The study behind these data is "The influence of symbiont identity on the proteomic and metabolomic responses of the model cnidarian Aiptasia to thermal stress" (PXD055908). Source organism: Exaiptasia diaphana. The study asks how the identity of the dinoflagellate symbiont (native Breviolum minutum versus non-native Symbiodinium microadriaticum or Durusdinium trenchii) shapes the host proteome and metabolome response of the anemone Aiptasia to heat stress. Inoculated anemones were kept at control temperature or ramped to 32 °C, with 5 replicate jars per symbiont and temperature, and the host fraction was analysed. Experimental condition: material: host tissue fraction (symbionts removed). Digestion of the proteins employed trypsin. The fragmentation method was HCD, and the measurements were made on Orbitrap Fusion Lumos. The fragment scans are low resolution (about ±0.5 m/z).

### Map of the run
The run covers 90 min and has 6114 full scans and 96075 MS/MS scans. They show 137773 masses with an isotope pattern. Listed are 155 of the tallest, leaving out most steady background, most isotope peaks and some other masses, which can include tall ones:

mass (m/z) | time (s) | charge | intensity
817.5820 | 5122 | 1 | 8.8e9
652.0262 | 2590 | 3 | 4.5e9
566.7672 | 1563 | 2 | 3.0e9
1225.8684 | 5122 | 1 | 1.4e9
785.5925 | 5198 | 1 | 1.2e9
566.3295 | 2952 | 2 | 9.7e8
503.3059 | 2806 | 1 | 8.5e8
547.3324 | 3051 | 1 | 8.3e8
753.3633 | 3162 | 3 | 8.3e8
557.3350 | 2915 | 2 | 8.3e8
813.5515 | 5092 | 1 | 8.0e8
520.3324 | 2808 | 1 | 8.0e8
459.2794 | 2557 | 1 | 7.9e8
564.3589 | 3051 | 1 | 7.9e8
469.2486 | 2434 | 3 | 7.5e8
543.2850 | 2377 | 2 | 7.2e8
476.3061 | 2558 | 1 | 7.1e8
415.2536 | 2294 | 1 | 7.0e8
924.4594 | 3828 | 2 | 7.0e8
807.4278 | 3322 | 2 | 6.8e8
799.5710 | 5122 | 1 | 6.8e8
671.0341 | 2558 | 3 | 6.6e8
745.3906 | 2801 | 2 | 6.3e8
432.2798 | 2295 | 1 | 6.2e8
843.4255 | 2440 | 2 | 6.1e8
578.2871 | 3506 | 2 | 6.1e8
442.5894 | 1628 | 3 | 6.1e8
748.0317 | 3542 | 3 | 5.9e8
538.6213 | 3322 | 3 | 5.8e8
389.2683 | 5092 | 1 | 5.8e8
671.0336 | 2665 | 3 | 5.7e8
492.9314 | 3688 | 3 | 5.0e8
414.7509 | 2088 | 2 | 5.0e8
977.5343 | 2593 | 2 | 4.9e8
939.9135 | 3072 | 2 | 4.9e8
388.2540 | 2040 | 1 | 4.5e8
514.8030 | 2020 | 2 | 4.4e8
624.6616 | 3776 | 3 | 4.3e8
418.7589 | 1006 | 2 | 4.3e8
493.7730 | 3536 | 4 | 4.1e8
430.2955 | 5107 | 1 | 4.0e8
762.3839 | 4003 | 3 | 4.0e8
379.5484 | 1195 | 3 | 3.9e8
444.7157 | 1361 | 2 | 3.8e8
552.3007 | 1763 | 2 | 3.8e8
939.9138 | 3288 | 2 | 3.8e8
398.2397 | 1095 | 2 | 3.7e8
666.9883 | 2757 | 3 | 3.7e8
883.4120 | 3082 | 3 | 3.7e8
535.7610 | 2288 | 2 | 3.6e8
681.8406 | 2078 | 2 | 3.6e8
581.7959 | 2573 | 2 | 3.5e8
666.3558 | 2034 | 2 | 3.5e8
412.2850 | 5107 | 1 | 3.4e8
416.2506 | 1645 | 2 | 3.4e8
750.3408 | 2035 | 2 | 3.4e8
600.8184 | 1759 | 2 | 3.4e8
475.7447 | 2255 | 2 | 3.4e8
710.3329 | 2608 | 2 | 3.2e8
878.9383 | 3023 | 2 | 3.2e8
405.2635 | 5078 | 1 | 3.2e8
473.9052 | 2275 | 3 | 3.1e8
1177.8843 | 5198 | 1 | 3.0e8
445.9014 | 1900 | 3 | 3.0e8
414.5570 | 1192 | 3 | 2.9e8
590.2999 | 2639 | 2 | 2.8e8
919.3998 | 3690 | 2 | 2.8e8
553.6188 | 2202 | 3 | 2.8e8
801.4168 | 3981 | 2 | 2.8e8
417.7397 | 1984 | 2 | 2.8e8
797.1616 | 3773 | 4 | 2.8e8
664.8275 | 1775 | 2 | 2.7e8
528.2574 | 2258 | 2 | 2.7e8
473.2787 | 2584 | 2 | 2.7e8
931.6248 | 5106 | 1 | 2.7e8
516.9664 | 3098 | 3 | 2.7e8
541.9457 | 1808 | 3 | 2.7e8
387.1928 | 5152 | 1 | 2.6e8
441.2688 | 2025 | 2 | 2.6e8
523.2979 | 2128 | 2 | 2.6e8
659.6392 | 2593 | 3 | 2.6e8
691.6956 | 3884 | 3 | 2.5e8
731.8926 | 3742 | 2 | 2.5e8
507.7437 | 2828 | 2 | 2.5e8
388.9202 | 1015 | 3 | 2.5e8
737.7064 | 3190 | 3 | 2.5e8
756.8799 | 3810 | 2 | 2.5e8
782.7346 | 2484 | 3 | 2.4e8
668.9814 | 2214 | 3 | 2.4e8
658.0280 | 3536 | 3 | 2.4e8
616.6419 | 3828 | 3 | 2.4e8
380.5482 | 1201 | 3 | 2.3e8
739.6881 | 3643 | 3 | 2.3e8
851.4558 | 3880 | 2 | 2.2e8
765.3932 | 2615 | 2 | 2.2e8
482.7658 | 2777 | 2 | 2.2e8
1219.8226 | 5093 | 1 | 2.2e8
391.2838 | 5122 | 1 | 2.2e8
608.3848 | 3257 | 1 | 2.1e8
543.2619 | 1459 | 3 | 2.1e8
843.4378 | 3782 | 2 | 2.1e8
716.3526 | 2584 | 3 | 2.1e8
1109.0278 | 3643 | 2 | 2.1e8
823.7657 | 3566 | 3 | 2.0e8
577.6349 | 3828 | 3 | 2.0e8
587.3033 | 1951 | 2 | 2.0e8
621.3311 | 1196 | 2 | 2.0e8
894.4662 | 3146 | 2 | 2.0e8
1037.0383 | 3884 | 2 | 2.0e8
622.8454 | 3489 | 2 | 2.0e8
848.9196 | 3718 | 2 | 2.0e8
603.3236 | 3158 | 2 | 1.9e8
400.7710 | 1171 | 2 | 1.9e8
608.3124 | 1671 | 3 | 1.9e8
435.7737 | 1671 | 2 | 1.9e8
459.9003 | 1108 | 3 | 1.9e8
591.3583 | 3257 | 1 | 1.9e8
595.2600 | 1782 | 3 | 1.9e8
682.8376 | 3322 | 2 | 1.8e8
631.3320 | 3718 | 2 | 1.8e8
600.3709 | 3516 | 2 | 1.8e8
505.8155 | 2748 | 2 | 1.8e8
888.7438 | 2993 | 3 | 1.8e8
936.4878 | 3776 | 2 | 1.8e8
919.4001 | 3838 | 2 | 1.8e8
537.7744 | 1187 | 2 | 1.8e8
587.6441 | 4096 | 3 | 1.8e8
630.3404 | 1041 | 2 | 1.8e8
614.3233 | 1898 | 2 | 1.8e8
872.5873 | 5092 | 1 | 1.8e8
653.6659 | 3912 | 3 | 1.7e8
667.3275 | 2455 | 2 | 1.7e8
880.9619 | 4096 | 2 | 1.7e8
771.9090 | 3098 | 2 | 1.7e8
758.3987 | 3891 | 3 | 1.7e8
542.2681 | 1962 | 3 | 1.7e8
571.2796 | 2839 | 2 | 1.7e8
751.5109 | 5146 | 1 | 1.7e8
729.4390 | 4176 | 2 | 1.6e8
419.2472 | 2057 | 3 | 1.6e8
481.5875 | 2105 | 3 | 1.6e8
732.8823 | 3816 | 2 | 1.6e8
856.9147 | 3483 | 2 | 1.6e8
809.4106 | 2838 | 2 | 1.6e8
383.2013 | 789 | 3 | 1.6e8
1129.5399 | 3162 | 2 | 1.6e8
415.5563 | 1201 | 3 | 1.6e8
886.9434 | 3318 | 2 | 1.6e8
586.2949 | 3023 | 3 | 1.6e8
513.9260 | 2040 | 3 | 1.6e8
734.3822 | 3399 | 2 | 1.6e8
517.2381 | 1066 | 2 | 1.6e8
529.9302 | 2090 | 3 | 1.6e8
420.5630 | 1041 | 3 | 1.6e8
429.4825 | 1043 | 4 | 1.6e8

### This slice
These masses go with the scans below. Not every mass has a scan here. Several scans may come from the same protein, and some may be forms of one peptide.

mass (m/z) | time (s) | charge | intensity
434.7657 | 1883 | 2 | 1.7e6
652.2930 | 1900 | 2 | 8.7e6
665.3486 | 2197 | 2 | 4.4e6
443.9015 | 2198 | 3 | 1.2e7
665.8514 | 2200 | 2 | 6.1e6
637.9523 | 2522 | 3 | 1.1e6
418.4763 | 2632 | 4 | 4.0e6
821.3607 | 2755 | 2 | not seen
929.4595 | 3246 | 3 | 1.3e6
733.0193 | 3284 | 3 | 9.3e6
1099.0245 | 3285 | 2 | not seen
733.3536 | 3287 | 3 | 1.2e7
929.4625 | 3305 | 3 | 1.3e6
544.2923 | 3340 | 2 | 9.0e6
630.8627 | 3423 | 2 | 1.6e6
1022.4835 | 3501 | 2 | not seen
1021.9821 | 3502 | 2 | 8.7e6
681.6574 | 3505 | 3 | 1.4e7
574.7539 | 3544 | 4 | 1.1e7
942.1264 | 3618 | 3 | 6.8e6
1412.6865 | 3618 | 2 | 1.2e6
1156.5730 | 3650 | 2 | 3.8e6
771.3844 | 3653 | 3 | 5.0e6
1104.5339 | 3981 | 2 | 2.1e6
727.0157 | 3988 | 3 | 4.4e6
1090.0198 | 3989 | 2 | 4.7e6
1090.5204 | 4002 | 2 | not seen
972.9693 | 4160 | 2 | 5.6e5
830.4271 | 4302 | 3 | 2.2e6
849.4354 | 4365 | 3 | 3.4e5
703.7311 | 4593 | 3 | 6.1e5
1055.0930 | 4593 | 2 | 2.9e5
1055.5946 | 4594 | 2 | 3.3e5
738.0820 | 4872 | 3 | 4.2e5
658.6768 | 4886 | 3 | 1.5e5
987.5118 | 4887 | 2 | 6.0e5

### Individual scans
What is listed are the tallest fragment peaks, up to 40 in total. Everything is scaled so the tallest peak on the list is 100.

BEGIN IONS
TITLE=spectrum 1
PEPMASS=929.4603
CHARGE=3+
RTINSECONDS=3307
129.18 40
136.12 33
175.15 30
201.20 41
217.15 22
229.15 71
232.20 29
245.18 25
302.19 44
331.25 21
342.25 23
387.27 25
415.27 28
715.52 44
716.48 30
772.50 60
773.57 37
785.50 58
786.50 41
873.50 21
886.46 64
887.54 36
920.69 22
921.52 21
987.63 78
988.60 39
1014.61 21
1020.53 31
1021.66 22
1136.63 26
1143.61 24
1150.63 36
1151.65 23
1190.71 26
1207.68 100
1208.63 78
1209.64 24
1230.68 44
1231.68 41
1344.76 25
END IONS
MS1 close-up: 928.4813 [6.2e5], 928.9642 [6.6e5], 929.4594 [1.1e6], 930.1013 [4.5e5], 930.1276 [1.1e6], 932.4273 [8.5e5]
Peak assignments: y1 +R 175.15, y2 +G 232.20, y3 +V 331.25, y7 715.52, y8 +G 772.50, y9 +N 886.46, y10 +T 987.63, y11 +Y 1150.63, y12 +G 1207.68, b2 +VE 229.15, b3 +I 342.25, b8 873.50, b9 +M[Oxidation] 1020.53, y12-17 1190.71, a2 201.20, imm Y 136.12, y8 isotope 773.57, y9 isotope 887.54, y10 isotope 988.60, y11 isotope 1151.65, y12 isotope 1208.63
Assignment: VEISSNDKM[Oxidation]PFTTLGYTNGPSSIVGR [near certain]

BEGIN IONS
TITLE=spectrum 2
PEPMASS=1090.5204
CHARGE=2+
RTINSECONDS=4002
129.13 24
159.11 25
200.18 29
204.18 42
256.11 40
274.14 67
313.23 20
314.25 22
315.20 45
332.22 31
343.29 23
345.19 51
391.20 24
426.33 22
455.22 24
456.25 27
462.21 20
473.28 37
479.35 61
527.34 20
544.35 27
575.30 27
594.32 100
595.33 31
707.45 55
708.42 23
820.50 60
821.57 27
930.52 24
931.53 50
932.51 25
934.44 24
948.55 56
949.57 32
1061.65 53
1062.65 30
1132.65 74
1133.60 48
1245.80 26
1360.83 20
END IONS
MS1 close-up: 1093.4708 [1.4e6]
Peak assignments: y2 +GK 204.18, y3 +Q 332.22, y4 +F 479.35, y5 +D 594.32, y6 +I 707.45, y7 +L 820.50, y8 +Q 948.55, y9 +I 1061.65, y10 +A 1132.65, y11 +I 1245.80, y12 +D 1360.83, b2 +AS 159.11, b3 +D 274.14, b4 +A 345.19, b5 +Q 473.28, b6 +A 544.35, b9 +C[Carbamidomethyl]DD 934.44, y1-18 129.13, y3-18 314.25, y3-17 315.20, y4-17 462.21, y8-18 930.52, y8-17 931.53, b3-18 256.11, b5-18 455.22, b5-17 456.25, b6-17 527.34, y5 isotope 595.33, y6 isotope 708.42, y7 isotope 821.57, y8-17 isotope 932.51, y8 isotope 949.57, y9 isotope 1062.65, y10 isotope 1133.60
Assignment: ASDAQAC[Carbamidomethyl]DDIAIQLIDFQGK picked at isotope +1 [near certain]

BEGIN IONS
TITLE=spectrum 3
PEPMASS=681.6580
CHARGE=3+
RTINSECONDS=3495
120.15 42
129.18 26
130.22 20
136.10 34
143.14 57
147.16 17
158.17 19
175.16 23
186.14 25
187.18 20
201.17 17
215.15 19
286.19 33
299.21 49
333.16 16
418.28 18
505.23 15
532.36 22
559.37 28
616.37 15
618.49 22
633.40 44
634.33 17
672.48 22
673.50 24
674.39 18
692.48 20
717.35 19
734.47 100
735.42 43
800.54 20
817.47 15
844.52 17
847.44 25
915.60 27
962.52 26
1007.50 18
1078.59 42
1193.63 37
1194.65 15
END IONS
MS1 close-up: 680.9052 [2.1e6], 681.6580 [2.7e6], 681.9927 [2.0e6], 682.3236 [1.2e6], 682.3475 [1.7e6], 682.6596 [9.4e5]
Peak assignments: y1 +R 175.16, y4 +TAA 418.28, y5 +N 532.36, y6 +T 633.40, y7 +T 734.47, y9 +DI 962.52, b2 +NA 186.14, b3 +I 299.21, b6 +FFV 692.48, y6-17 616.37, a2 or y1-17 158.17, y8 or b8-17 847.44, imm F 120.15, y6 isotope 634.33, y7 isotope 735.42
Assignment: NAIFFVGDGC[Carbamidomethyl]DITTNTAAR [near certain]

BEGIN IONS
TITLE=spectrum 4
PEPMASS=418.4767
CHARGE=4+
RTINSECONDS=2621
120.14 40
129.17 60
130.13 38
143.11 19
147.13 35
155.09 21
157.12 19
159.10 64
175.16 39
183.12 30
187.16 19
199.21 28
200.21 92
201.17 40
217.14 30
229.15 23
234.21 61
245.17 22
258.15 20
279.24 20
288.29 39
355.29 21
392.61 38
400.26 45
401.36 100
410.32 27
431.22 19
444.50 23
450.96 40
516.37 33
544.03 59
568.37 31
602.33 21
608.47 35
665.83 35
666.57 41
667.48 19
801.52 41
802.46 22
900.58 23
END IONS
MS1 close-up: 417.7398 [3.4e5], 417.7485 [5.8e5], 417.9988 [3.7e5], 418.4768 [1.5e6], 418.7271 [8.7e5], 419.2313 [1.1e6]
Peak assignments: y1 +K 147.13, y2 +S 234.21, y3^2 +D 175.16, y5 +RP 602.33, y7 +AK 801.52, y7^2 401.36, y8 +V 900.58, y8^2 450.96, y9^2 +W 544.03, y10^2 +E 608.47, y11^2 +D 665.83, y11^3 444.50, y1-18 129.17, a2 200.21, imm W 159.10, y7 isotope 802.46
Assignment: NLIDEWVAKRPDSK [near certain]

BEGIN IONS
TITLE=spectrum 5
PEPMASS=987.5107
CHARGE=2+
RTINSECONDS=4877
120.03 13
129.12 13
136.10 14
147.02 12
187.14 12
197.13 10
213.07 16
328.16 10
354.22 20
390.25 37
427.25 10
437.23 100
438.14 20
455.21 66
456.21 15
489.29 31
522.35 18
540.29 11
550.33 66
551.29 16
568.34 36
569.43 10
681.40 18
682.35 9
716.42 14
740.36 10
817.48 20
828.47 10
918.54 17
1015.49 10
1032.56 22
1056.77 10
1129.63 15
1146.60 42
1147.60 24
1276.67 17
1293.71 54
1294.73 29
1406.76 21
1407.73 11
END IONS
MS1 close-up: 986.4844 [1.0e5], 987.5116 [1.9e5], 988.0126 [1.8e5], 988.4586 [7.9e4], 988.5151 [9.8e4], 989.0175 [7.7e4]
Peak assignments: y1 +K 147.02, y4 +GGE 390.25, y5 +V 489.29, y7 +NI 716.42, y8 +T 817.48, y9 +T 918.54, y10 +N 1032.56, y11 +N 1146.60, y12 +F 1293.71, y13 +L 1406.76, b3 +[Gln->pyro-Glu]-QLE 354.22, b4 +T 455.21, b5 +L 568.34, b6 +L 681.40, b7 +F 828.47, y1-18 129.12, y10-17 1015.49, y12-17 1276.67, b4-18 437.23, b5-18 550.33, a2 197.13, a4 427.25, a5 540.29, y11-17 or a10 1129.63, imm F 120.03, b4 isotope 456.21, b5 isotope 569.43, b6 isotope 682.35, y11 isotope 1147.60, y12 isotope 1294.73, y13 isotope 1407.73
Assignment: [Gln->pyro-Glu]-QLETLLFNNTTNIVGGEK [near certain]

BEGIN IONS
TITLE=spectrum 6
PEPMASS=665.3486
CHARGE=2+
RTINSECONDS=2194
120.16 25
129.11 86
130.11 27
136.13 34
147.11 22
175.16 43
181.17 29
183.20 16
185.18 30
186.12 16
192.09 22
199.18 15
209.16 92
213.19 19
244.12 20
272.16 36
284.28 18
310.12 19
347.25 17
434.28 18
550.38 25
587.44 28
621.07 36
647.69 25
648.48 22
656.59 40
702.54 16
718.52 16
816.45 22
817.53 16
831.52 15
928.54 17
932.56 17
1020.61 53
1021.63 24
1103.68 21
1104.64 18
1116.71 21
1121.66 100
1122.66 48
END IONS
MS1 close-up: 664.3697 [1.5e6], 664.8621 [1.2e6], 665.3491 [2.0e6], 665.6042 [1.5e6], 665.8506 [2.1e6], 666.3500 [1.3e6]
Peak assignments: y1 +R 175.16, y5 587.44, y6 +D 702.54, y9 +GNF 1020.61, y10 +T 1121.66, b2 +AH 209.16, b3 +T 310.12, y7-18 831.52, y10-18 1103.68, y11-18^2 621.07, b2-17 192.09, a2 181.17, parent-18^2 656.59, imm F 120.16, y9 isotope 1021.63, y10 isotope 1122.66
Assignment: AHTGNFDIVSLR [very likely]

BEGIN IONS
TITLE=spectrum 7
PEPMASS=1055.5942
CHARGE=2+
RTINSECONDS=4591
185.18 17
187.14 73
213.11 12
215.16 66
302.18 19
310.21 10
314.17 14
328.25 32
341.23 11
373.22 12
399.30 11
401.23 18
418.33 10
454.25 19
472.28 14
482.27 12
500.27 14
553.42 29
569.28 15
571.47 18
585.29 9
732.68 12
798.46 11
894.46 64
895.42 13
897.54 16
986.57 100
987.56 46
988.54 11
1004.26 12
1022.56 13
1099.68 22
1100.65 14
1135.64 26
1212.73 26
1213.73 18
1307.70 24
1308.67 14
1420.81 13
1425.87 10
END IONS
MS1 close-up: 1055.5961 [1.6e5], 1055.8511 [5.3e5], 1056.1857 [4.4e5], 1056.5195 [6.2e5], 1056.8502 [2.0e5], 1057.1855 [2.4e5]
Peak assignments: y4 418.33, y9 986.57, y10 +L 1099.68, y11 +L 1212.73, y13 +NV 1425.87, b2 +SV 187.14, b3 +D 302.18, b4 +V 401.23, b5 +V 500.27, b6 +A 571.47, b8 +LN 798.46, b9 +V 897.54, y3-17 314.17, b5-18 482.27, b6-18 553.42, a4 373.22, a5 472.28, y9 isotope 987.56, y10 isotope 1100.65, y11 isotope 1213.73
Assignment: SVDVVALNVLLPQDIDSAIK picked at isotope +1 [near certain]

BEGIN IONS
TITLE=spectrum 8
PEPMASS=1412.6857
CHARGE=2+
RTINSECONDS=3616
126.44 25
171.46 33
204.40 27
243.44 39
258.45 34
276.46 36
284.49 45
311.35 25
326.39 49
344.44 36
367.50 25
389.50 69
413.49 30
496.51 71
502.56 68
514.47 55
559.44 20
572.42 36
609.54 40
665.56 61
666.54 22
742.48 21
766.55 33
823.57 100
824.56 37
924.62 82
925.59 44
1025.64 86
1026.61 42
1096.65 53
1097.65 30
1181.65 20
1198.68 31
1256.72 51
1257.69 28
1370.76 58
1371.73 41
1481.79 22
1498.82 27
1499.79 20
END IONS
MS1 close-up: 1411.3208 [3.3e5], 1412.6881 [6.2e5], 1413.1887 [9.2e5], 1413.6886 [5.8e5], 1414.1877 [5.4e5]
Peak assignments: y2 +EK 276.46, y3 +L 389.50, y4 +L 502.56, y5 +Y 665.56, y6 +T 766.55, y7 +G 823.57, y8 +T 924.62, y9 +T 1025.64, y10 +A 1096.65, y11 +C[Carbamidomethyl] 1256.72, y12 +N 1370.76, y13 +Q 1498.82, b2 +AV 171.46, b3 +L 284.49, b4 +E 413.49, b5 +T 514.47, b7 +ID 742.48, b11 1198.68, y13-17 1481.79, b5-18 496.51, b6-18 609.54, b11-17 1181.65, y5 isotope 666.54, y7 isotope 824.56, y8 isotope 925.59, y9 isotope 1026.61, y10 isotope 1097.65, y11 isotope 1257.69, y12 isotope 1371.73, y13 isotope 1499.79
Assignment: AVLETIDNDNLQQNC[Carbamidomethyl]ATTGTYLLEK [near certain]

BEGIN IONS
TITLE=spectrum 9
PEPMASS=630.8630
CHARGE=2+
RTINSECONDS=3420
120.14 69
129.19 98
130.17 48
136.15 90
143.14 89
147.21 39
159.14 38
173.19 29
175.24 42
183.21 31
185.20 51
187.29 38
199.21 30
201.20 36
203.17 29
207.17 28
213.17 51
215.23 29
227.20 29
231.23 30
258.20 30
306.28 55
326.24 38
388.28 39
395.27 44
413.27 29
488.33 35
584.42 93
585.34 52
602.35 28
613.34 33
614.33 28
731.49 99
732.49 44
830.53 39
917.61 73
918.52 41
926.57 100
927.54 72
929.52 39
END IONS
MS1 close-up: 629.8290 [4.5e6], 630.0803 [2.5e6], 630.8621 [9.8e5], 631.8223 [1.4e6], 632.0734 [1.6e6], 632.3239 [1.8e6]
Peak assignments: y1 +K 147.21, y3 +LQ 388.28, y5 +PV 584.42, y6 +F 731.49, y7 +V 830.53, y8 +S 917.61, b2 +ET 231.23, b2-18 213.17, b3-18 326.24, b4-18 413.27, a2 203.17, imm F 120.14, y6 isotope 732.49, y8 isotope 918.52
Assignment: ETLSVFPVLQK [near certain]

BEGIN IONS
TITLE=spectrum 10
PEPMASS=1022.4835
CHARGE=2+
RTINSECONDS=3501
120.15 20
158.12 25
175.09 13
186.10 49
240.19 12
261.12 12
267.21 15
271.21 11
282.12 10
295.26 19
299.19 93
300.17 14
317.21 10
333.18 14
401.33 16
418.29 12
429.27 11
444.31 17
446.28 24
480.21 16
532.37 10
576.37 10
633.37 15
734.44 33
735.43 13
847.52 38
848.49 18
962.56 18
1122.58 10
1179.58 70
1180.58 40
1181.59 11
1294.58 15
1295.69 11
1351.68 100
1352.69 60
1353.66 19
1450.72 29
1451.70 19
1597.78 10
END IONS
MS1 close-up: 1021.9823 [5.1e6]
Peak assignments: y1 +R 175.09, y3 +AA 317.21, y4 +T 418.29, y5 +N 532.37, y6 +T 633.37, y7 +T 734.44, y8 +I 847.52, y9 +D 962.56, y10 +C[Carbamidomethyl] 1122.58, y11 +G 1179.58, y12 +D 1294.58, y13 +G 1351.68, y14 +V 1450.72, y15 +F 1597.78, b2 +NA 186.10, b3 +I 299.19, b4 +F 446.28, y4-17 401.33, b3-17 282.12, b4-17 429.27, b5-17 576.37, a3 271.21, a2 or y1-17 158.12, imm F 120.15, y7 isotope 735.43, y8 isotope 848.49, y11 isotope 1180.58, y12 isotope 1295.69, y13 isotope 1352.69, y14 isotope 1451.70
Assignment: NAIFFVGDGC[Carbamidomethyl]DITTNTAAR picked at isotope +1 [near certain]

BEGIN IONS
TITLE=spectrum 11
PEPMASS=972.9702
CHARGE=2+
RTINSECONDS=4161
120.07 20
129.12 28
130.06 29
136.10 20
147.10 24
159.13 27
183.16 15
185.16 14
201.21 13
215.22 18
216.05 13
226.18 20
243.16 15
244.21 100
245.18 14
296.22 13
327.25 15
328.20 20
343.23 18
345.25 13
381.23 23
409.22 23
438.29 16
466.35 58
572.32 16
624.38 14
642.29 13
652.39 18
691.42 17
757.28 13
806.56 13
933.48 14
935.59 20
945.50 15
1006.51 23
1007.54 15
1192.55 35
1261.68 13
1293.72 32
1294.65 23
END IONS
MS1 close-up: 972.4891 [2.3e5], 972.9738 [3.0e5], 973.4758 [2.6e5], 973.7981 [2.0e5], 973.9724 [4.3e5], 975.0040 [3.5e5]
Peak assignments: y1 +K 147.10, y2 +P 244.21, y3 +V 343.23, y6 +GQY 691.42, y7 +D 806.56, y8 +E 935.59, y9 +A 1006.51, y11 +GE 1192.55, y12 +T 1293.72, b3 +[Gln->pyro-Glu]-QLA 296.22, b4 +L 409.22, b5 +G 466.35, b6 +W 652.39, y1-18 129.12, y1-17 130.06, y2-18 226.18, a4 381.23, a5 438.29, a6 624.38, imm Y 136.10, imm W 159.13, y9 isotope 1007.54, y12 isotope 1294.65
Assignment: [Gln->pyro-Glu]-QLALGWTGEAEDGQYVPK [near certain]

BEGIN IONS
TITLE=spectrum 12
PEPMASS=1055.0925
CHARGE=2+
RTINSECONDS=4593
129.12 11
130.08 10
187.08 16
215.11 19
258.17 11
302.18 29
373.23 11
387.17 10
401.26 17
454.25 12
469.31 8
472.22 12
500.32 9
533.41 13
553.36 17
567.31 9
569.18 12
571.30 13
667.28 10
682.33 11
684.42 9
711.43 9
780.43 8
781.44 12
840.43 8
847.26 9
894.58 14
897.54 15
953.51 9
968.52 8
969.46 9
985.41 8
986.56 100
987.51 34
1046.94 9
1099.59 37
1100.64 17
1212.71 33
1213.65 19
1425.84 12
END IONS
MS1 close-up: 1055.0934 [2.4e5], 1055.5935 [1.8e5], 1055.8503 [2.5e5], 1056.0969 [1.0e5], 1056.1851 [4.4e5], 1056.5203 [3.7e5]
Peak assignments: y5 533.41, y9 986.56, y10 +L 1099.59, y11 +L 1212.71, y13 +NV 1425.84, b2 +SV 187.08, b3 +D 302.18, b4 +V 401.26, b5 +V 500.32, b6 +A 571.30, b7 +L 684.42, b9 +NV 897.54, y1-18 129.12, y9-18 968.52, y9-17 969.46, b6-18 553.36, b8-18 780.43, b8-17 781.44, a4 373.23, a5 472.22, y9 isotope 987.51, y10 isotope 1100.64, y11 isotope 1213.65
Assignment: SVDVVALNVLLPQDIDSAIK [near certain]

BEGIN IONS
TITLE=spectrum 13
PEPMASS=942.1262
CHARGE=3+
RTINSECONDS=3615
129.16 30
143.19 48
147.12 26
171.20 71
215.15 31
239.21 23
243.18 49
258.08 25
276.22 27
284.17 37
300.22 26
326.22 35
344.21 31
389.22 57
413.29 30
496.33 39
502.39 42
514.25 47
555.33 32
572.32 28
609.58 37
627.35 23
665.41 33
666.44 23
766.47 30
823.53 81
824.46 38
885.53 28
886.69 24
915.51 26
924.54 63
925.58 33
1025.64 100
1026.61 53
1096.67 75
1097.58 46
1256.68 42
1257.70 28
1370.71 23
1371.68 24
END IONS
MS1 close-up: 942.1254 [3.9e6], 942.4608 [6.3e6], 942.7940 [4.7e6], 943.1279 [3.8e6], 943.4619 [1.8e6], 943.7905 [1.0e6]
The same neutral mass as scan 8, in a different charge state and at about the same time. Shared peaks include scan 8's y5, y6, y7, y8, y9, y10, y11 and y12.
Peak assignments: y1 +K 147.12, y2 +E 276.22, y3 +L 389.22, y4 +L 502.39, y5 +Y 665.41, y6 +T 766.47, y7 +G 823.53, y8 +T 924.54, y9 +T 1025.64, y10 +A 1096.67, y11 +C[Carbamidomethyl] 1256.68, y12 +N 1370.71, b2 +AV 171.20, b3 +L 284.17, b4 +E 413.29, b5 +T 514.25, b6 +I 627.35, y1-18 129.16, b5-18 496.33, a2 143.19, y2-18 or b5^2 258.08, y7 isotope 824.46, y8 isotope 925.58, y9 isotope 1026.61, y10 isotope 1097.58, y11 isotope 1257.70, y12 isotope 1371.68
Assignment: AVLETIDNDNLQQNC[Carbamidomethyl]ATTGTYLLEK [near certain]

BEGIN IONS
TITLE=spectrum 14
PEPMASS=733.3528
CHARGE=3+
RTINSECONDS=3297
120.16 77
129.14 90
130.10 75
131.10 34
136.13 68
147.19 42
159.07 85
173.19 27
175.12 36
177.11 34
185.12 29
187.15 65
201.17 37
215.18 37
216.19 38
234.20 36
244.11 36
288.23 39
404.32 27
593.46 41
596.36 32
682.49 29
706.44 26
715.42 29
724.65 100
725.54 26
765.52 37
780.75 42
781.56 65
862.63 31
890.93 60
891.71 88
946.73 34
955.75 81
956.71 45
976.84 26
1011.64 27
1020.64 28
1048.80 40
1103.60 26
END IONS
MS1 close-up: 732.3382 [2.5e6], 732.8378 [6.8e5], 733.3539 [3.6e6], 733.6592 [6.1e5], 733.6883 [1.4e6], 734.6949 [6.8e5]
Peak assignments: y1 +K 147.19, y2 +S 234.20, y4 +GL 404.32, y7 +PYT 765.52, y12^2 724.65, y13^2 +L 780.75, y14^2 +Y 862.63, y15^2 +G 890.93, y16^2 +E 955.75, y18^2 +GE 1048.80, b2 +TG 159.07, b3 +E 288.23, y1-18 129.14, y12-18^2 715.42, imm F 120.16, imm Y 136.13
Assignment: TGEEGYLSYERFPYTGLSK picked at isotope +1 [near certain]

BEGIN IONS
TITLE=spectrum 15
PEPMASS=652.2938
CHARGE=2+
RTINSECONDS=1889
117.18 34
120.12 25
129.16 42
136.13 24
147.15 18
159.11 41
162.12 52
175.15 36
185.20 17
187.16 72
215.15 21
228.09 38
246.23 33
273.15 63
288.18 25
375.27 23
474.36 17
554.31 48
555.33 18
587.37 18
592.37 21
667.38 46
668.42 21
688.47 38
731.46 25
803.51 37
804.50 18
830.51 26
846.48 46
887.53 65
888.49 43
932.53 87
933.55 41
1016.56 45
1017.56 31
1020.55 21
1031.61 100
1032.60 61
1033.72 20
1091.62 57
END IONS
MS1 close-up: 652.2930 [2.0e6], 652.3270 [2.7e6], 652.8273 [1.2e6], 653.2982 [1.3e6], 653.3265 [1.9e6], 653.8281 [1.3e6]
Peak assignments: y1 +R 175.15, y4 +SYE 554.31, y5 +L 667.38, y6 +Y 830.51, y7 +G 887.53, y8 +E 1016.56, b2 +TG 159.11, b3 +E 288.18, b5 +EG 474.36, imm Y 136.13, y4 isotope 555.33, y5 isotope 668.42, y7 isotope 888.49, y8 isotope 1017.56
Assignment: TGEEGYLSYER [near certain]

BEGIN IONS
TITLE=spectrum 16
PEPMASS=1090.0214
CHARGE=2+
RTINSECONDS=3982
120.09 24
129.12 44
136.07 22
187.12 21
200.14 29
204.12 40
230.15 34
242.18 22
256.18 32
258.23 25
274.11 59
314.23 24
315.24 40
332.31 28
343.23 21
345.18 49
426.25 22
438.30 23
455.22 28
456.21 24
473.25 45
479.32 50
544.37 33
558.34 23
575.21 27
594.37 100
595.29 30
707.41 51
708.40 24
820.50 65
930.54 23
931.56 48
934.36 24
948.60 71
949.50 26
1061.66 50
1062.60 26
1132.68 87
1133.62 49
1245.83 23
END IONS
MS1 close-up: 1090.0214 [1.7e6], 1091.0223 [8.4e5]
Peak assignments: y2 +GK 204.12, y3 +Q 332.31, y4 +F 479.32, y5 +D 594.37, y6 +I 707.41, y7 +L 820.50, y8 +Q 948.60, y9 +I 1061.66, y10 +A 1132.68, y11 +I 1245.83, b3 +ASD 274.11, b4 +A 345.18, b5 +Q 473.25, b6 +A 544.37, b9 +C[Carbamidomethyl]DD 934.36, y1-18 129.12, y2-17 187.12, y3-18 314.23, y3-17 315.24, y8-18 930.54, y8-17 931.56, b3-18 256.18, b5-18 455.22, imm F 120.09, y5 isotope 595.29, y6 isotope 708.40, y8 isotope 949.50, y9 isotope 1062.60, y10 isotope 1133.62
Assignment: ASDAQAC[Carbamidomethyl]DDIAIQLIDFQGK [near certain]

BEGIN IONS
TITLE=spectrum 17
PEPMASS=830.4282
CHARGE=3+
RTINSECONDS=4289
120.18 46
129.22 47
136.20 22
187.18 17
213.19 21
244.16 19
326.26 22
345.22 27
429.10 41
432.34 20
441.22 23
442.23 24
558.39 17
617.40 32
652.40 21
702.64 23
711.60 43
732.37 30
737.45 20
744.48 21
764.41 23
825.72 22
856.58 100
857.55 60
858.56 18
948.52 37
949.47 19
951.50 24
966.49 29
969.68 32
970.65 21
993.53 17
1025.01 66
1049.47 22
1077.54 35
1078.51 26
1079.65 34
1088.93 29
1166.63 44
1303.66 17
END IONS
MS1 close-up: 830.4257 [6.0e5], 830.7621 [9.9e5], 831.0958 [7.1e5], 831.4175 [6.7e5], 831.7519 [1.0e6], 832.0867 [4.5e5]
Peak assignments: y4 432.34, y8 856.58, y8^2 429.10, y9 +I 969.68, y17^2 966.49, b5 558.39, b6 +W 744.48, b8 +GF 948.52, b9 +E 1077.54, b12^2 +TQD 711.60, y1-18 129.22, b12-18^2 702.64, a9 1049.47, imm F 120.18, imm Y 136.20, y8 isotope 857.55, b8 isotope 949.47, y9 isotope 970.65, b9 isotope 1078.51
Assignment: LGSHYWGFETQDVIPDIVTLAK [very likely]

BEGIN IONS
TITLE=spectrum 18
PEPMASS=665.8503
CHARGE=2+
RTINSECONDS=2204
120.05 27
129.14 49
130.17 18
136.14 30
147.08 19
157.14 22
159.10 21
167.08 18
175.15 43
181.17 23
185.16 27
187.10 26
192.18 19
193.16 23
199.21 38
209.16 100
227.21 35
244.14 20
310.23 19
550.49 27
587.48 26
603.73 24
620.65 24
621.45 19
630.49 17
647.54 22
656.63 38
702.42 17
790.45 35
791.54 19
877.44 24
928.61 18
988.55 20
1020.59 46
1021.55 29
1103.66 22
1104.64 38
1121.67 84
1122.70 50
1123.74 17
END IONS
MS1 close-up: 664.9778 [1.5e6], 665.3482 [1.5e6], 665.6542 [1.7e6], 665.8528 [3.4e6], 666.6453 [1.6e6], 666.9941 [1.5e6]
Peak assignments: y1 +R 175.15, y5 587.48, y6 +D 702.42, y9 +GNF 1020.59, y10 +T 1121.67, b2 +AH 209.16, b3 +T 310.23, y1-18 157.14, y10-18 1103.66, y10-17 1104.64, b2-17 192.18, a2 181.17, parent-18^2 656.63, imm F 120.05, y9 isotope 1021.55, y10 isotope 1122.70
Assignment: AHTGNFDIVSLR picked at isotope +1 [very likely]

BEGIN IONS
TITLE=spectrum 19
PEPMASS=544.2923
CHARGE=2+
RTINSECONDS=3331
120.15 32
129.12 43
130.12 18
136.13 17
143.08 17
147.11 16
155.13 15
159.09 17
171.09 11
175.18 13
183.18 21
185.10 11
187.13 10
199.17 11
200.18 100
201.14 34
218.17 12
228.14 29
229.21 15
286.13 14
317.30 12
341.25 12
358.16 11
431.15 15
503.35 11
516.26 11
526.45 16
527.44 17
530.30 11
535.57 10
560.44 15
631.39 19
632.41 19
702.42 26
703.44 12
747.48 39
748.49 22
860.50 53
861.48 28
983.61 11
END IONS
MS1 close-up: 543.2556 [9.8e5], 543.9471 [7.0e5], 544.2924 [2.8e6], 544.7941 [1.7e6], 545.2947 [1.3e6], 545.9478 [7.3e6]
Compared with scan 4, the neutral mass is about 583.31 Da lighter. Recurring here: scan 4's y1. Shifted by that mass: scan 4's y7 to 218.17 (y2 here), y8 to 317.30 (y3 here).
Peak assignments: y1 +K 147.11, y2 +A 218.17, y3 +V 317.30, y4 +W 503.35, y5 +E 632.41, y6 +D 747.48, y7 +I 860.50, b2 +NL 228.14, b3 +I 341.25, y1-18 129.12, a2 200.18, parent-18^2 535.57, imm W 159.09, y6 isotope 748.49, y7 isotope 861.48
Assignment: NLIDEWVAK [near certain]

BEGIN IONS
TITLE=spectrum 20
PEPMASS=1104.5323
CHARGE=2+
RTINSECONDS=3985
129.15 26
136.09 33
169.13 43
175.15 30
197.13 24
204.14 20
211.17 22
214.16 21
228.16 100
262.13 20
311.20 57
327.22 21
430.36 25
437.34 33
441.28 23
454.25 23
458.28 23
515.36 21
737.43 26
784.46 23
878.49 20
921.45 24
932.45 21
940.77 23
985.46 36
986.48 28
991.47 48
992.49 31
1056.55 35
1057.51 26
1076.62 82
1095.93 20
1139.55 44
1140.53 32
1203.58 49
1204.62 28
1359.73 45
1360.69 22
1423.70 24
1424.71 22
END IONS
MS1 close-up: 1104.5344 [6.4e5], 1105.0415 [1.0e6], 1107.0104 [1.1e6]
Peak assignments: y1 +R 175.15, y3 +VY 437.34, y6 +NAD 737.43, y8 +TM[Oxidation] 985.46, y9 +A 1056.55, y10 +F 1203.58, y12 +GY 1423.70, b2 +LN 228.16, b3 +V 327.22, b7 784.46, b2-17 211.17, imm Y 136.09, y8 isotope 986.48, y9 isotope 1057.51, y12 isotope 1424.71
Assignment: LNVPVNFGYFATM[Oxidation]NADVYR picked at isotope +1 [near certain]

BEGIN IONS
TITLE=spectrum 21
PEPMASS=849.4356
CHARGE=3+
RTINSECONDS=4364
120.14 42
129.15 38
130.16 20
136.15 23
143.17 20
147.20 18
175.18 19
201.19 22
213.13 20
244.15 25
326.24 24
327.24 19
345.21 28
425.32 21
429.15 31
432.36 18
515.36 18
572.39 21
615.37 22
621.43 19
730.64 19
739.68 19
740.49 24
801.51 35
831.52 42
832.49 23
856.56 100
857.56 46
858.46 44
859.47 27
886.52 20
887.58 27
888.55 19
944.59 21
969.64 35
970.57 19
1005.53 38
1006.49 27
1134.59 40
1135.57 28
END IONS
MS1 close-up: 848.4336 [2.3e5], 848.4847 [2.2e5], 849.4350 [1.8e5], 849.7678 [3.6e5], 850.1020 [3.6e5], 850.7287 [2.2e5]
Peak assignments: y1 +K 147.20, y4 +TLA 432.36, y8 856.56, y9 +I 969.64, b5 615.37, b6 +W 801.51, b8 +GF 1005.53, b9 +E 1134.59, y1-18 129.15, y2-17 201.19, a1 143.17, imm F 120.14, imm Y 136.15, y8 isotope 857.56, y9 isotope 970.57, b8 isotope 1006.49, b9 isotope 1135.57
Assignment: [Carbamidomethyl]-LGSHYWGFETQDVIPDIVTLAK [long shot]

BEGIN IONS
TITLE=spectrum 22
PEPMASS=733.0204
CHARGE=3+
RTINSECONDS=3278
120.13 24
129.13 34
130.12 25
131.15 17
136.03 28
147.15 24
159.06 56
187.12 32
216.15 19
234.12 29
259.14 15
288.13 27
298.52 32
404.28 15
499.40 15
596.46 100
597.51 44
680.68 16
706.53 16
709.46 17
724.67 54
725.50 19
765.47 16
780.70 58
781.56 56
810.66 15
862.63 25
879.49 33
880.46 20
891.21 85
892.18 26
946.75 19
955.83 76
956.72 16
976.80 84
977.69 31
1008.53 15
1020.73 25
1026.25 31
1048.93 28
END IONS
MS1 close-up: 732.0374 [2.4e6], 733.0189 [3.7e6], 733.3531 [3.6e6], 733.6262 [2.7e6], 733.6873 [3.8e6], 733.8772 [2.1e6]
Peak assignments: y1 +K 147.15, y2 +S 234.12, y4 +GL 404.28, y12^2 724.67, y13^2 +L 780.70, y14^2 +Y 862.63, y15^2 +G 891.21, y16^2 +E 955.83, y18^2 +GE 1048.93, b2 +TG 159.06, b3 +E 288.13, b18^2 1026.25, y1-18 129.13, y2-18 216.15, y17^3 or y11^2 680.68, y7 or b13^2 765.47, imm F 120.13, imm Y 136.03
Assignment: TGEEGYLSYERFPYTGLSK [near certain]

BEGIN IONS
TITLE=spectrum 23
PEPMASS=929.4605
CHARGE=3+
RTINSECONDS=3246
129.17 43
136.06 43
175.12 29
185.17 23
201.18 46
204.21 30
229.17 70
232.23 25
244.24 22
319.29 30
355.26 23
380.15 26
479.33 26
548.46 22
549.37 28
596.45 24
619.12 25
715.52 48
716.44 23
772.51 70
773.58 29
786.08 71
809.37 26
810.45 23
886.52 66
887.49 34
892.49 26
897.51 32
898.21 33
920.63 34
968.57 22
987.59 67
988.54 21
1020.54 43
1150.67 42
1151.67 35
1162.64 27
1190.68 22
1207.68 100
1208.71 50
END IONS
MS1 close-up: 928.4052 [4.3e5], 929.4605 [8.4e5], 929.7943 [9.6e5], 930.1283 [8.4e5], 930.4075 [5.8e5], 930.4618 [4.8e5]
Same precursor as scan 1. The peaks in common include scan 1's y1, y2, y7, y8, y9, y10, y11 and y12.
Peak assignments: y1 +R 175.12, y2 +G 232.23, y7 715.52, y8 +G 772.51, y9 +N 886.52, y10 +T 987.59, y11 +Y 1150.67, y12 +G 1207.68, b2 +VE 229.17, b9 1020.54, y12-17 1190.68, a2 201.18, imm Y 136.06, y7 isotope 716.44, y8 isotope 773.58, y9 isotope 887.49, y10 isotope 988.54, y11 isotope 1151.67, y12 isotope 1208.71
Assignment: VEISSNDKM[Oxidation]PFTTLGYTNGPSSIVGR [very likely]

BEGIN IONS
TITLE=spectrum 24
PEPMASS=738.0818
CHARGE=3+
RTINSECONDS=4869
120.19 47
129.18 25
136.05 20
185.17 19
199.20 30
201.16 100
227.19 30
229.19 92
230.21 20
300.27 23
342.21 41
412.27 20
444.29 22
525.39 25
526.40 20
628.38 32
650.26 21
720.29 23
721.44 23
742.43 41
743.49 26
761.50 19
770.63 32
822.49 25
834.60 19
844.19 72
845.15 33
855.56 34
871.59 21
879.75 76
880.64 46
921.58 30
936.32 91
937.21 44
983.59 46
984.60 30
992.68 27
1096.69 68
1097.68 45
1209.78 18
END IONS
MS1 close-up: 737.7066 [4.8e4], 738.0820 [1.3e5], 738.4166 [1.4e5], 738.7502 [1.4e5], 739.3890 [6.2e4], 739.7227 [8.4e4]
Peak assignments: y5 628.38, y6 +N 742.43, y7 +I 855.56, y8 +Q 983.59, y9 +L 1096.69, y10 +I 1209.78, y13^2 +N[Deamidated]NT 770.63, y14^2 +F 844.19, y15^2 +A 879.75, y16^2 +L 936.32, y17^2 +I 992.68, b2 +DL 229.19, b3 +I 342.21, y13-18^2 761.50, a2 201.16, imm F 120.19, y8 isotope 984.60, y9 isotope 1097.68
Assignment: DLILAFN[Deamidated]NTILQINPLKDR [toss-up] / DLILAFNN[Deamidated]TILQINPLKDR [toss-up] / DLILAFNNTILQ[Deamidated]INPLKDR [long shot]

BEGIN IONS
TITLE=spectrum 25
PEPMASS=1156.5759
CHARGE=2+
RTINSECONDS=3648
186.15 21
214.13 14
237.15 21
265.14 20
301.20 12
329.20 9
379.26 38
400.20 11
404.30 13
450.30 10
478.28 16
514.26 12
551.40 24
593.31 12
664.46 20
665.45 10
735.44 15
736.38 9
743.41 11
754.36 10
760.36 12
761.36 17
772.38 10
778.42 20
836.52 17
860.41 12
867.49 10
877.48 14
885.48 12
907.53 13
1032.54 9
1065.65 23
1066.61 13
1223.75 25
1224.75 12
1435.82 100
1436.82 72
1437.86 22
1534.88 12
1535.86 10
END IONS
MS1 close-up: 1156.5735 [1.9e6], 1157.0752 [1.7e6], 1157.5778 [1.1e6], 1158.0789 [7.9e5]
Peak assignments: y4 404.30, y5 +F 551.40, y6 +L 664.46, y7 +A 735.44, y8 +T 836.52, y9 +A 907.53, y11 +GT 1065.65, y13 +SA 1223.75, y15 +PD 1435.82, y16 +V 1534.88, b2 +TY 265.14, b3 +N 379.26, b4 +V 478.28, b5 +D 593.31, b7 +GQ 778.42, b8 +V 877.48, b7-18 760.36, b7-17 761.36, b8-17 860.41, a2 237.15, a4 450.30, y6 isotope 665.45, y7 isotope 736.38, y11 isotope 1066.61, y13 isotope 1224.75, y15 isotope 1436.82, y16 isotope 1535.86
Assignment: TYNVDGQVPDSAGTATALFTGVK [near certain]

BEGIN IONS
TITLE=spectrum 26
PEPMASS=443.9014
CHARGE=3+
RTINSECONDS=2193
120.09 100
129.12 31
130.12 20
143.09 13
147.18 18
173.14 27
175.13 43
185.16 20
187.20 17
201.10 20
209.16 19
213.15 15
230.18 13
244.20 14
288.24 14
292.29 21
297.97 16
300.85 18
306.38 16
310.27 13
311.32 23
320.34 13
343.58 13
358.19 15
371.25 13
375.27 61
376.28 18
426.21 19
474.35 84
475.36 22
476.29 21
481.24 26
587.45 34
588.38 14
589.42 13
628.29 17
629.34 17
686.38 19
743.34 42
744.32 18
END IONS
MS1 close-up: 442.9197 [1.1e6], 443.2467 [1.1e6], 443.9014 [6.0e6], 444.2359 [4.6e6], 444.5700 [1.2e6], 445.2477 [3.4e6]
The same neutral mass as scan 6, in a different charge state and at about the same time. Recurring here: scan 6's b2, b3, y1 and y5.
Peak assignments: y1 +R 175.13, y2 +L 288.24, y3 +S 375.27, y4 +V 474.35, y5 +I 587.45, b2 +AH 209.16, b3 +T 310.27, b5 +GN 481.24, b6 +F 628.29, b7 +D 743.34, y3-17 358.19, imm F 120.09, y3 isotope 376.28, y4 isotope 475.36, y5 isotope 588.38, b7 isotope 744.32
Assignment: AHTGNFDIVSLR [near certain]

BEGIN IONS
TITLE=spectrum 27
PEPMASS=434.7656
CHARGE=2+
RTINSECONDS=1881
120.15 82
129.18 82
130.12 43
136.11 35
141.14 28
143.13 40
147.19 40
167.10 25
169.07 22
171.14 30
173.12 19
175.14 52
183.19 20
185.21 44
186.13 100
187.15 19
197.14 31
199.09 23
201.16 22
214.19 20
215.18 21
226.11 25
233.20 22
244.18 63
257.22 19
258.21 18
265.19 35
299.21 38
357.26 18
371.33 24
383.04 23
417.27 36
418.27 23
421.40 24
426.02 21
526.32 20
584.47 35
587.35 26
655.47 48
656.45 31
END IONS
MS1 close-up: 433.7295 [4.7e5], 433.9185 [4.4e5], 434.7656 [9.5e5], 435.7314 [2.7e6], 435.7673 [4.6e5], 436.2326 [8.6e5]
Peak assignments: y1 +K 147.19, y2 +P 244.18, y3 +L 357.26, y5 +LN 584.47, y6 +A 655.47, b2 +NV 214.19, y1-18 129.18, y2-18 226.11, b2-17 197.14, a2 186.13, a3 257.22, parent-18^2 426.02
Assignment: NVALNLPK [very likely]

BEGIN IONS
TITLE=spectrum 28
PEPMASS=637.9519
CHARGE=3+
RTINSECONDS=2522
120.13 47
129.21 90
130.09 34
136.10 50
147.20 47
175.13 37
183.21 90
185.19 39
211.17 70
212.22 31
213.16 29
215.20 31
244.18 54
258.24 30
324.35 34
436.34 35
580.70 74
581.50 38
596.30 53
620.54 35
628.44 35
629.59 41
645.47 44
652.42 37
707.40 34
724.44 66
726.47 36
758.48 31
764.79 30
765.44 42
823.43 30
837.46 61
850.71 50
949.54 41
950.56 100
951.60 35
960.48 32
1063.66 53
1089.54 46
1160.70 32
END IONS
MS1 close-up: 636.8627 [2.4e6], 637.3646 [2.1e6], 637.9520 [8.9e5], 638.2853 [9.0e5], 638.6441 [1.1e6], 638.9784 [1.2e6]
Peak assignments: y1 +R 175.13, y4 +GFG 436.34, y5 +C[Carbamidomethyl] 596.30, y6 +Q 724.44, y7 +V 823.43, b6 645.47, b7 +I 758.48, b9 +SD 960.48, b10 +E 1089.54, a2 244.18, imm F 120.13
Assignment: DRGGVC[Carbamidomethyl]ISDEVQC[Carbamidomethyl]GFGR [near certain]

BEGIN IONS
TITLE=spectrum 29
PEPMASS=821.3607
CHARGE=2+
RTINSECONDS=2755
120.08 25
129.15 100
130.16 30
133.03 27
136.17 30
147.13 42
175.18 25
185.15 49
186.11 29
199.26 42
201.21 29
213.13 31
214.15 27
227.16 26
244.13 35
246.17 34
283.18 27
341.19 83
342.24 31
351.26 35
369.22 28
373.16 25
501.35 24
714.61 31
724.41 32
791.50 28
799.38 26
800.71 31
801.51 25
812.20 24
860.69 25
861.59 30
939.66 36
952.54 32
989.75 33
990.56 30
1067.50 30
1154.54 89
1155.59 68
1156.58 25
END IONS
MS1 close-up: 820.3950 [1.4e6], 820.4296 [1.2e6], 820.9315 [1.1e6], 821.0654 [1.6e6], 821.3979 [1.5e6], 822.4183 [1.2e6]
Peak assignments: y1 +R 175.18, y6 724.41, y8 +EV 952.54, y9 +D 1067.50, y10 +S 1154.54, y12^2 +C[Carbamidomethyl]I 714.61, parent-18^2 812.20, imm F 120.08, y10 isotope 1155.59
Assignment: GGVC[Carbamidomethyl]ISDEVQC[Carbamidomethyl]GFGR picked at isotope +1 [very likely]

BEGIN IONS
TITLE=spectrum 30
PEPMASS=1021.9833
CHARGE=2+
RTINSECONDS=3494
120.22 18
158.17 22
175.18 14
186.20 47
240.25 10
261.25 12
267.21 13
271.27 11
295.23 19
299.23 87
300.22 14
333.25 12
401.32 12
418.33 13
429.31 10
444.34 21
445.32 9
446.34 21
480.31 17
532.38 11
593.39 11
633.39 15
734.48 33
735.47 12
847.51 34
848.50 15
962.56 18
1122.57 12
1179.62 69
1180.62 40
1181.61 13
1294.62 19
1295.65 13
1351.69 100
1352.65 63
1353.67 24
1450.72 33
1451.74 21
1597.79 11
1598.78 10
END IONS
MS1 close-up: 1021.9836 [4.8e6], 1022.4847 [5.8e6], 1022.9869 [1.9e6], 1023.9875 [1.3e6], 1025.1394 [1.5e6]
Same neutral mass as scan 3, in a different charge state and at about the same time. Recurring here: that scan's b2, b3, y1, y4, y5, y6, y7 and y9.
Peak assignments: y1 +R 175.18, y4 +TAA 418.33, y5 +N 532.38, y6 +T 633.39, y7 +T 734.48, y8 +I 847.51, y9 +D 962.56, y10 +C[Carbamidomethyl] 1122.57, y11 +G 1179.62, y12 +D 1294.62, y13 +G 1351.69, y14 +V 1450.72, y15 +F 1597.79, b2 +NA 186.20, b3 +I 299.23, b4 +F 446.34, b5 +F 593.39, y4-17 401.32, b4-17 429.31, a3 271.27, a2 or y1-17 158.17, imm F 120.22, y7 isotope 735.47, y8 isotope 848.50, y11 isotope 1180.62, y12 isotope 1295.65, y13 isotope 1352.65, y14 isotope 1451.74, y15 isotope 1598.78
Assignment: NAIFFVGDGC[Carbamidomethyl]DITTNTAAR [near certain]

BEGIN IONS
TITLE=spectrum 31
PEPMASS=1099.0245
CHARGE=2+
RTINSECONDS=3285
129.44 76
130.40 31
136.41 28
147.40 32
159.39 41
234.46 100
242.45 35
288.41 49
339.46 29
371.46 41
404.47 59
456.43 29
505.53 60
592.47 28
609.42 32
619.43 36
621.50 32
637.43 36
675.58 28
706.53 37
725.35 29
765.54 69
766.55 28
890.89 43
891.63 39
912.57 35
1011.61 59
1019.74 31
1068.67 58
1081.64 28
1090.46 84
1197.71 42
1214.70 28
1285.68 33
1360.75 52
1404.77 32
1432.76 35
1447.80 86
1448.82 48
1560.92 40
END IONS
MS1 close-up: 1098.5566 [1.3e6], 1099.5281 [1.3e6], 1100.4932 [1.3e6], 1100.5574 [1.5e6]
Same neutral mass as scan 22, in a different charge state and at about the same time. Recurring here: that scan's b2, b3, y1 and y4.
Peak assignments: y1 +K 147.40, y4 +GLS 404.47, y5 +T 505.53, y7 +PY 765.54, y8 +F 912.57, y9 +R 1068.67, y10 +E 1197.71, y11 +Y 1360.75, y12 +S 1447.80, y13 +L 1560.92, b2 +TG 159.39, b3 +E 288.41, b6 +EGY 637.43, b11 1285.68, b12 +F 1432.76, b5-18 456.43, b6-18 619.43, a6 609.42, parent-18^2 1090.46, y7 isotope 766.55, y12 isotope 1448.82
Assignment: TGEEGYLSYERFPYTGLSK [near certain]

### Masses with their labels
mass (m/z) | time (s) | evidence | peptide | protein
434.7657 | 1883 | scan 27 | NVALNLPK | Dynamin GTPase domain-containing protein (A0A913Y8X3)
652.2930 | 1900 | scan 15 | TGEEGYLSYER | Alkaline phosphatase (A0A913Y4T2)
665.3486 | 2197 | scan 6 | AHTGNFDIVSLR | Alanine--glyoxylate aminotransferase 2, mitochondrial (A0A913XKH8)
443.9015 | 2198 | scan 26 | AHTGNFDIVSLR | Alanine--glyoxylate aminotransferase 2, mitochondrial (A0A913XKH8)
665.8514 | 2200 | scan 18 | AHTGNFDIVSLR picked at isotope +1 | Alanine--glyoxylate aminotransferase 2, mitochondrial (A0A913XKH8)
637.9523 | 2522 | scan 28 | DRGGVC[Carbamidomethyl]ISDEVQC[Carbamidomethyl]GFGR | Alanine--glyoxylate aminotransferase 2, mitochondrial (A0A913XKH8)
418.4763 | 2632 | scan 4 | NLIDEWVAKRPDSK | Alkaline phosphatase (A0A913Y4T2)
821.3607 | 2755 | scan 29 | GGVC[Carbamidomethyl]ISDEVQC[Carbamidomethyl]GFGR picked at isotope +1 | Alanine--glyoxylate aminotransferase 2, mitochondrial (A0A913XKH8)
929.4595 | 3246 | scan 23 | VEISSNDKM[Oxidation]PFTTLGYTNGPSSIVGR | Alkaline phosphatase (A0A913Y4T2)
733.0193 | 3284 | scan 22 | TGEEGYLSYERFPYTGLSK | Alkaline phosphatase (A0A913Y4T2)
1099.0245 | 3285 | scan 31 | TGEEGYLSYERFPYTGLSK | Alkaline phosphatase (A0A913Y4T2)
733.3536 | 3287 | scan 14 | TGEEGYLSYERFPYTGLSK picked at isotope +1 | Alkaline phosphatase (A0A913Y4T2)
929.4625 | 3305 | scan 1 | VEISSNDKM[Oxidation]PFTTLGYTNGPSSIVGR | Alkaline phosphatase (A0A913Y4T2)
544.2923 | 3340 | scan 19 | NLIDEWVAK | Alkaline phosphatase (A0A913Y4T2)
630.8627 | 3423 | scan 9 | ETLSVFPVLQK | Dynamin GTPase domain-containing protein (A0A913Y8X3)
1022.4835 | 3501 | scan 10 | NAIFFVGDGC[Carbamidomethyl]DITTNTAAR picked at isotope +1 | Alkaline phosphatase (A0A913Y4T2)
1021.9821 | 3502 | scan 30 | NAIFFVGDGC[Carbamidomethyl]DITTNTAAR | Alkaline phosphatase (A0A913Y4T2)
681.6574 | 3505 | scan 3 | NAIFFVGDGC[Carbamidomethyl]DITTNTAAR | Alkaline phosphatase (A0A913Y4T2)
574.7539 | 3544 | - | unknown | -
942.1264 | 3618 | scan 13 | AVLETIDNDNLQQNC[Carbamidomethyl]ATTGTYLLEK | Alanine--glyoxylate aminotransferase 2, mitochondrial (A0A913XKH8)
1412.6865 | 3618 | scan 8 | AVLETIDNDNLQQNC[Carbamidomethyl]ATTGTYLLEK | Alanine--glyoxylate aminotransferase 2, mitochondrial (A0A913XKH8)
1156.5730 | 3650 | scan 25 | TYNVDGQVPDSAGTATALFTGVK | Alkaline phosphatase (A0A913Y4T2)
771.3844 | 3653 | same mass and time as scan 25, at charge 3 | TYNVDGQVPDSAGTATALFTGVK | Alkaline phosphatase (A0A913Y4T2)
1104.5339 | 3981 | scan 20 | LNVPVNFGYFATM[Oxidation]NADVYR picked at isotope +1 | Alanine--glyoxylate aminotransferase 2, mitochondrial (A0A913XKH8)
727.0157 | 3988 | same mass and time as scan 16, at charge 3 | ASDAQAC[Carbamidomethyl]DDIAIQLIDFQGK | Alkaline phosphatase (A0A913Y4T2)
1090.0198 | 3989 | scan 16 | ASDAQAC[Carbamidomethyl]DDIAIQLIDFQGK | Alkaline phosphatase (A0A913Y4T2)
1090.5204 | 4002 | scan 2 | ASDAQAC[Carbamidomethyl]DDIAIQLIDFQGK picked at isotope +1 | Alkaline phosphatase (A0A913Y4T2)
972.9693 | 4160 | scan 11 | [Gln->pyro-Glu]-QLALGWTGEAEDGQYVPK | Uncharacterized protein (A0A913XC92)
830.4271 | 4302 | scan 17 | LGSHYWGFETQDVIPDIVTLAK | Alanine--glyoxylate aminotransferase 2, mitochondrial (A0A913XKH8)
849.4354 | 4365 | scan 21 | [Carbamidomethyl]-LGSHYWGFETQDVIPDIVTLAK (only a guess) | Alanine--glyoxylate aminotransferase 2, mitochondrial (A0A913XKH8), if the peptide is right
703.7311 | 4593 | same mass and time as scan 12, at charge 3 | SVDVVALNVLLPQDIDSAIK | Dynamin GTPase domain-containing protein (A0A913Y8X3)
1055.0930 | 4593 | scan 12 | SVDVVALNVLLPQDIDSAIK | Dynamin GTPase domain-containing protein (A0A913Y8X3)
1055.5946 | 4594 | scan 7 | SVDVVALNVLLPQDIDSAIK picked at isotope +1 | Dynamin GTPase domain-containing protein (A0A913Y8X3)
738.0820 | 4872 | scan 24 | DLILAFN[Deamidated]NTILQINPLKDR (site uncertain) | Dynamin GTPase domain-containing protein (A0A913Y8X3)
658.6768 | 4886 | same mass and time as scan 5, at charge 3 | [Gln->pyro-Glu]-QLETLLFNNTTNIVGGEK | Dynamin GTPase domain-containing protein (A0A913Y8X3)
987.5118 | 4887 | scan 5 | [Gln->pyro-Glu]-QLETLLFNNTTNIVGGEK | Dynamin GTPase domain-containing protein (A0A913Y8X3)

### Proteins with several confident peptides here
- Scans 1, 2, 3, 4, 10, 14, 15, 16, 19, 22, 23, 25, 30 and 31: 8 peptides of Alkaline phosphatase (A0A913Y4T2). These scans cover residues 52-70, 80-121, 196-215, 253-266 and 407-432 of its 543 residues.
- Scans 5, 7, 9, 12, 24 and 27: 5 peptides of Dynamin GTPase domain-containing protein (A0A913Y8X3). These scans cover residues 131-138, 371-388, 391-409, 495-505 and 537-556 of its 721 residues.
- Scans 6, 8, 13, 17, 18, 20, 26, 28 and 29: 6 peptides of Alanine--glyoxylate aminotransferase 2, mitochondrial (A0A913XKH8). These scans cover residues 181-192, 213-231, 310-348 and 390-414 of its 510 residues. Scan 21 may belong here too.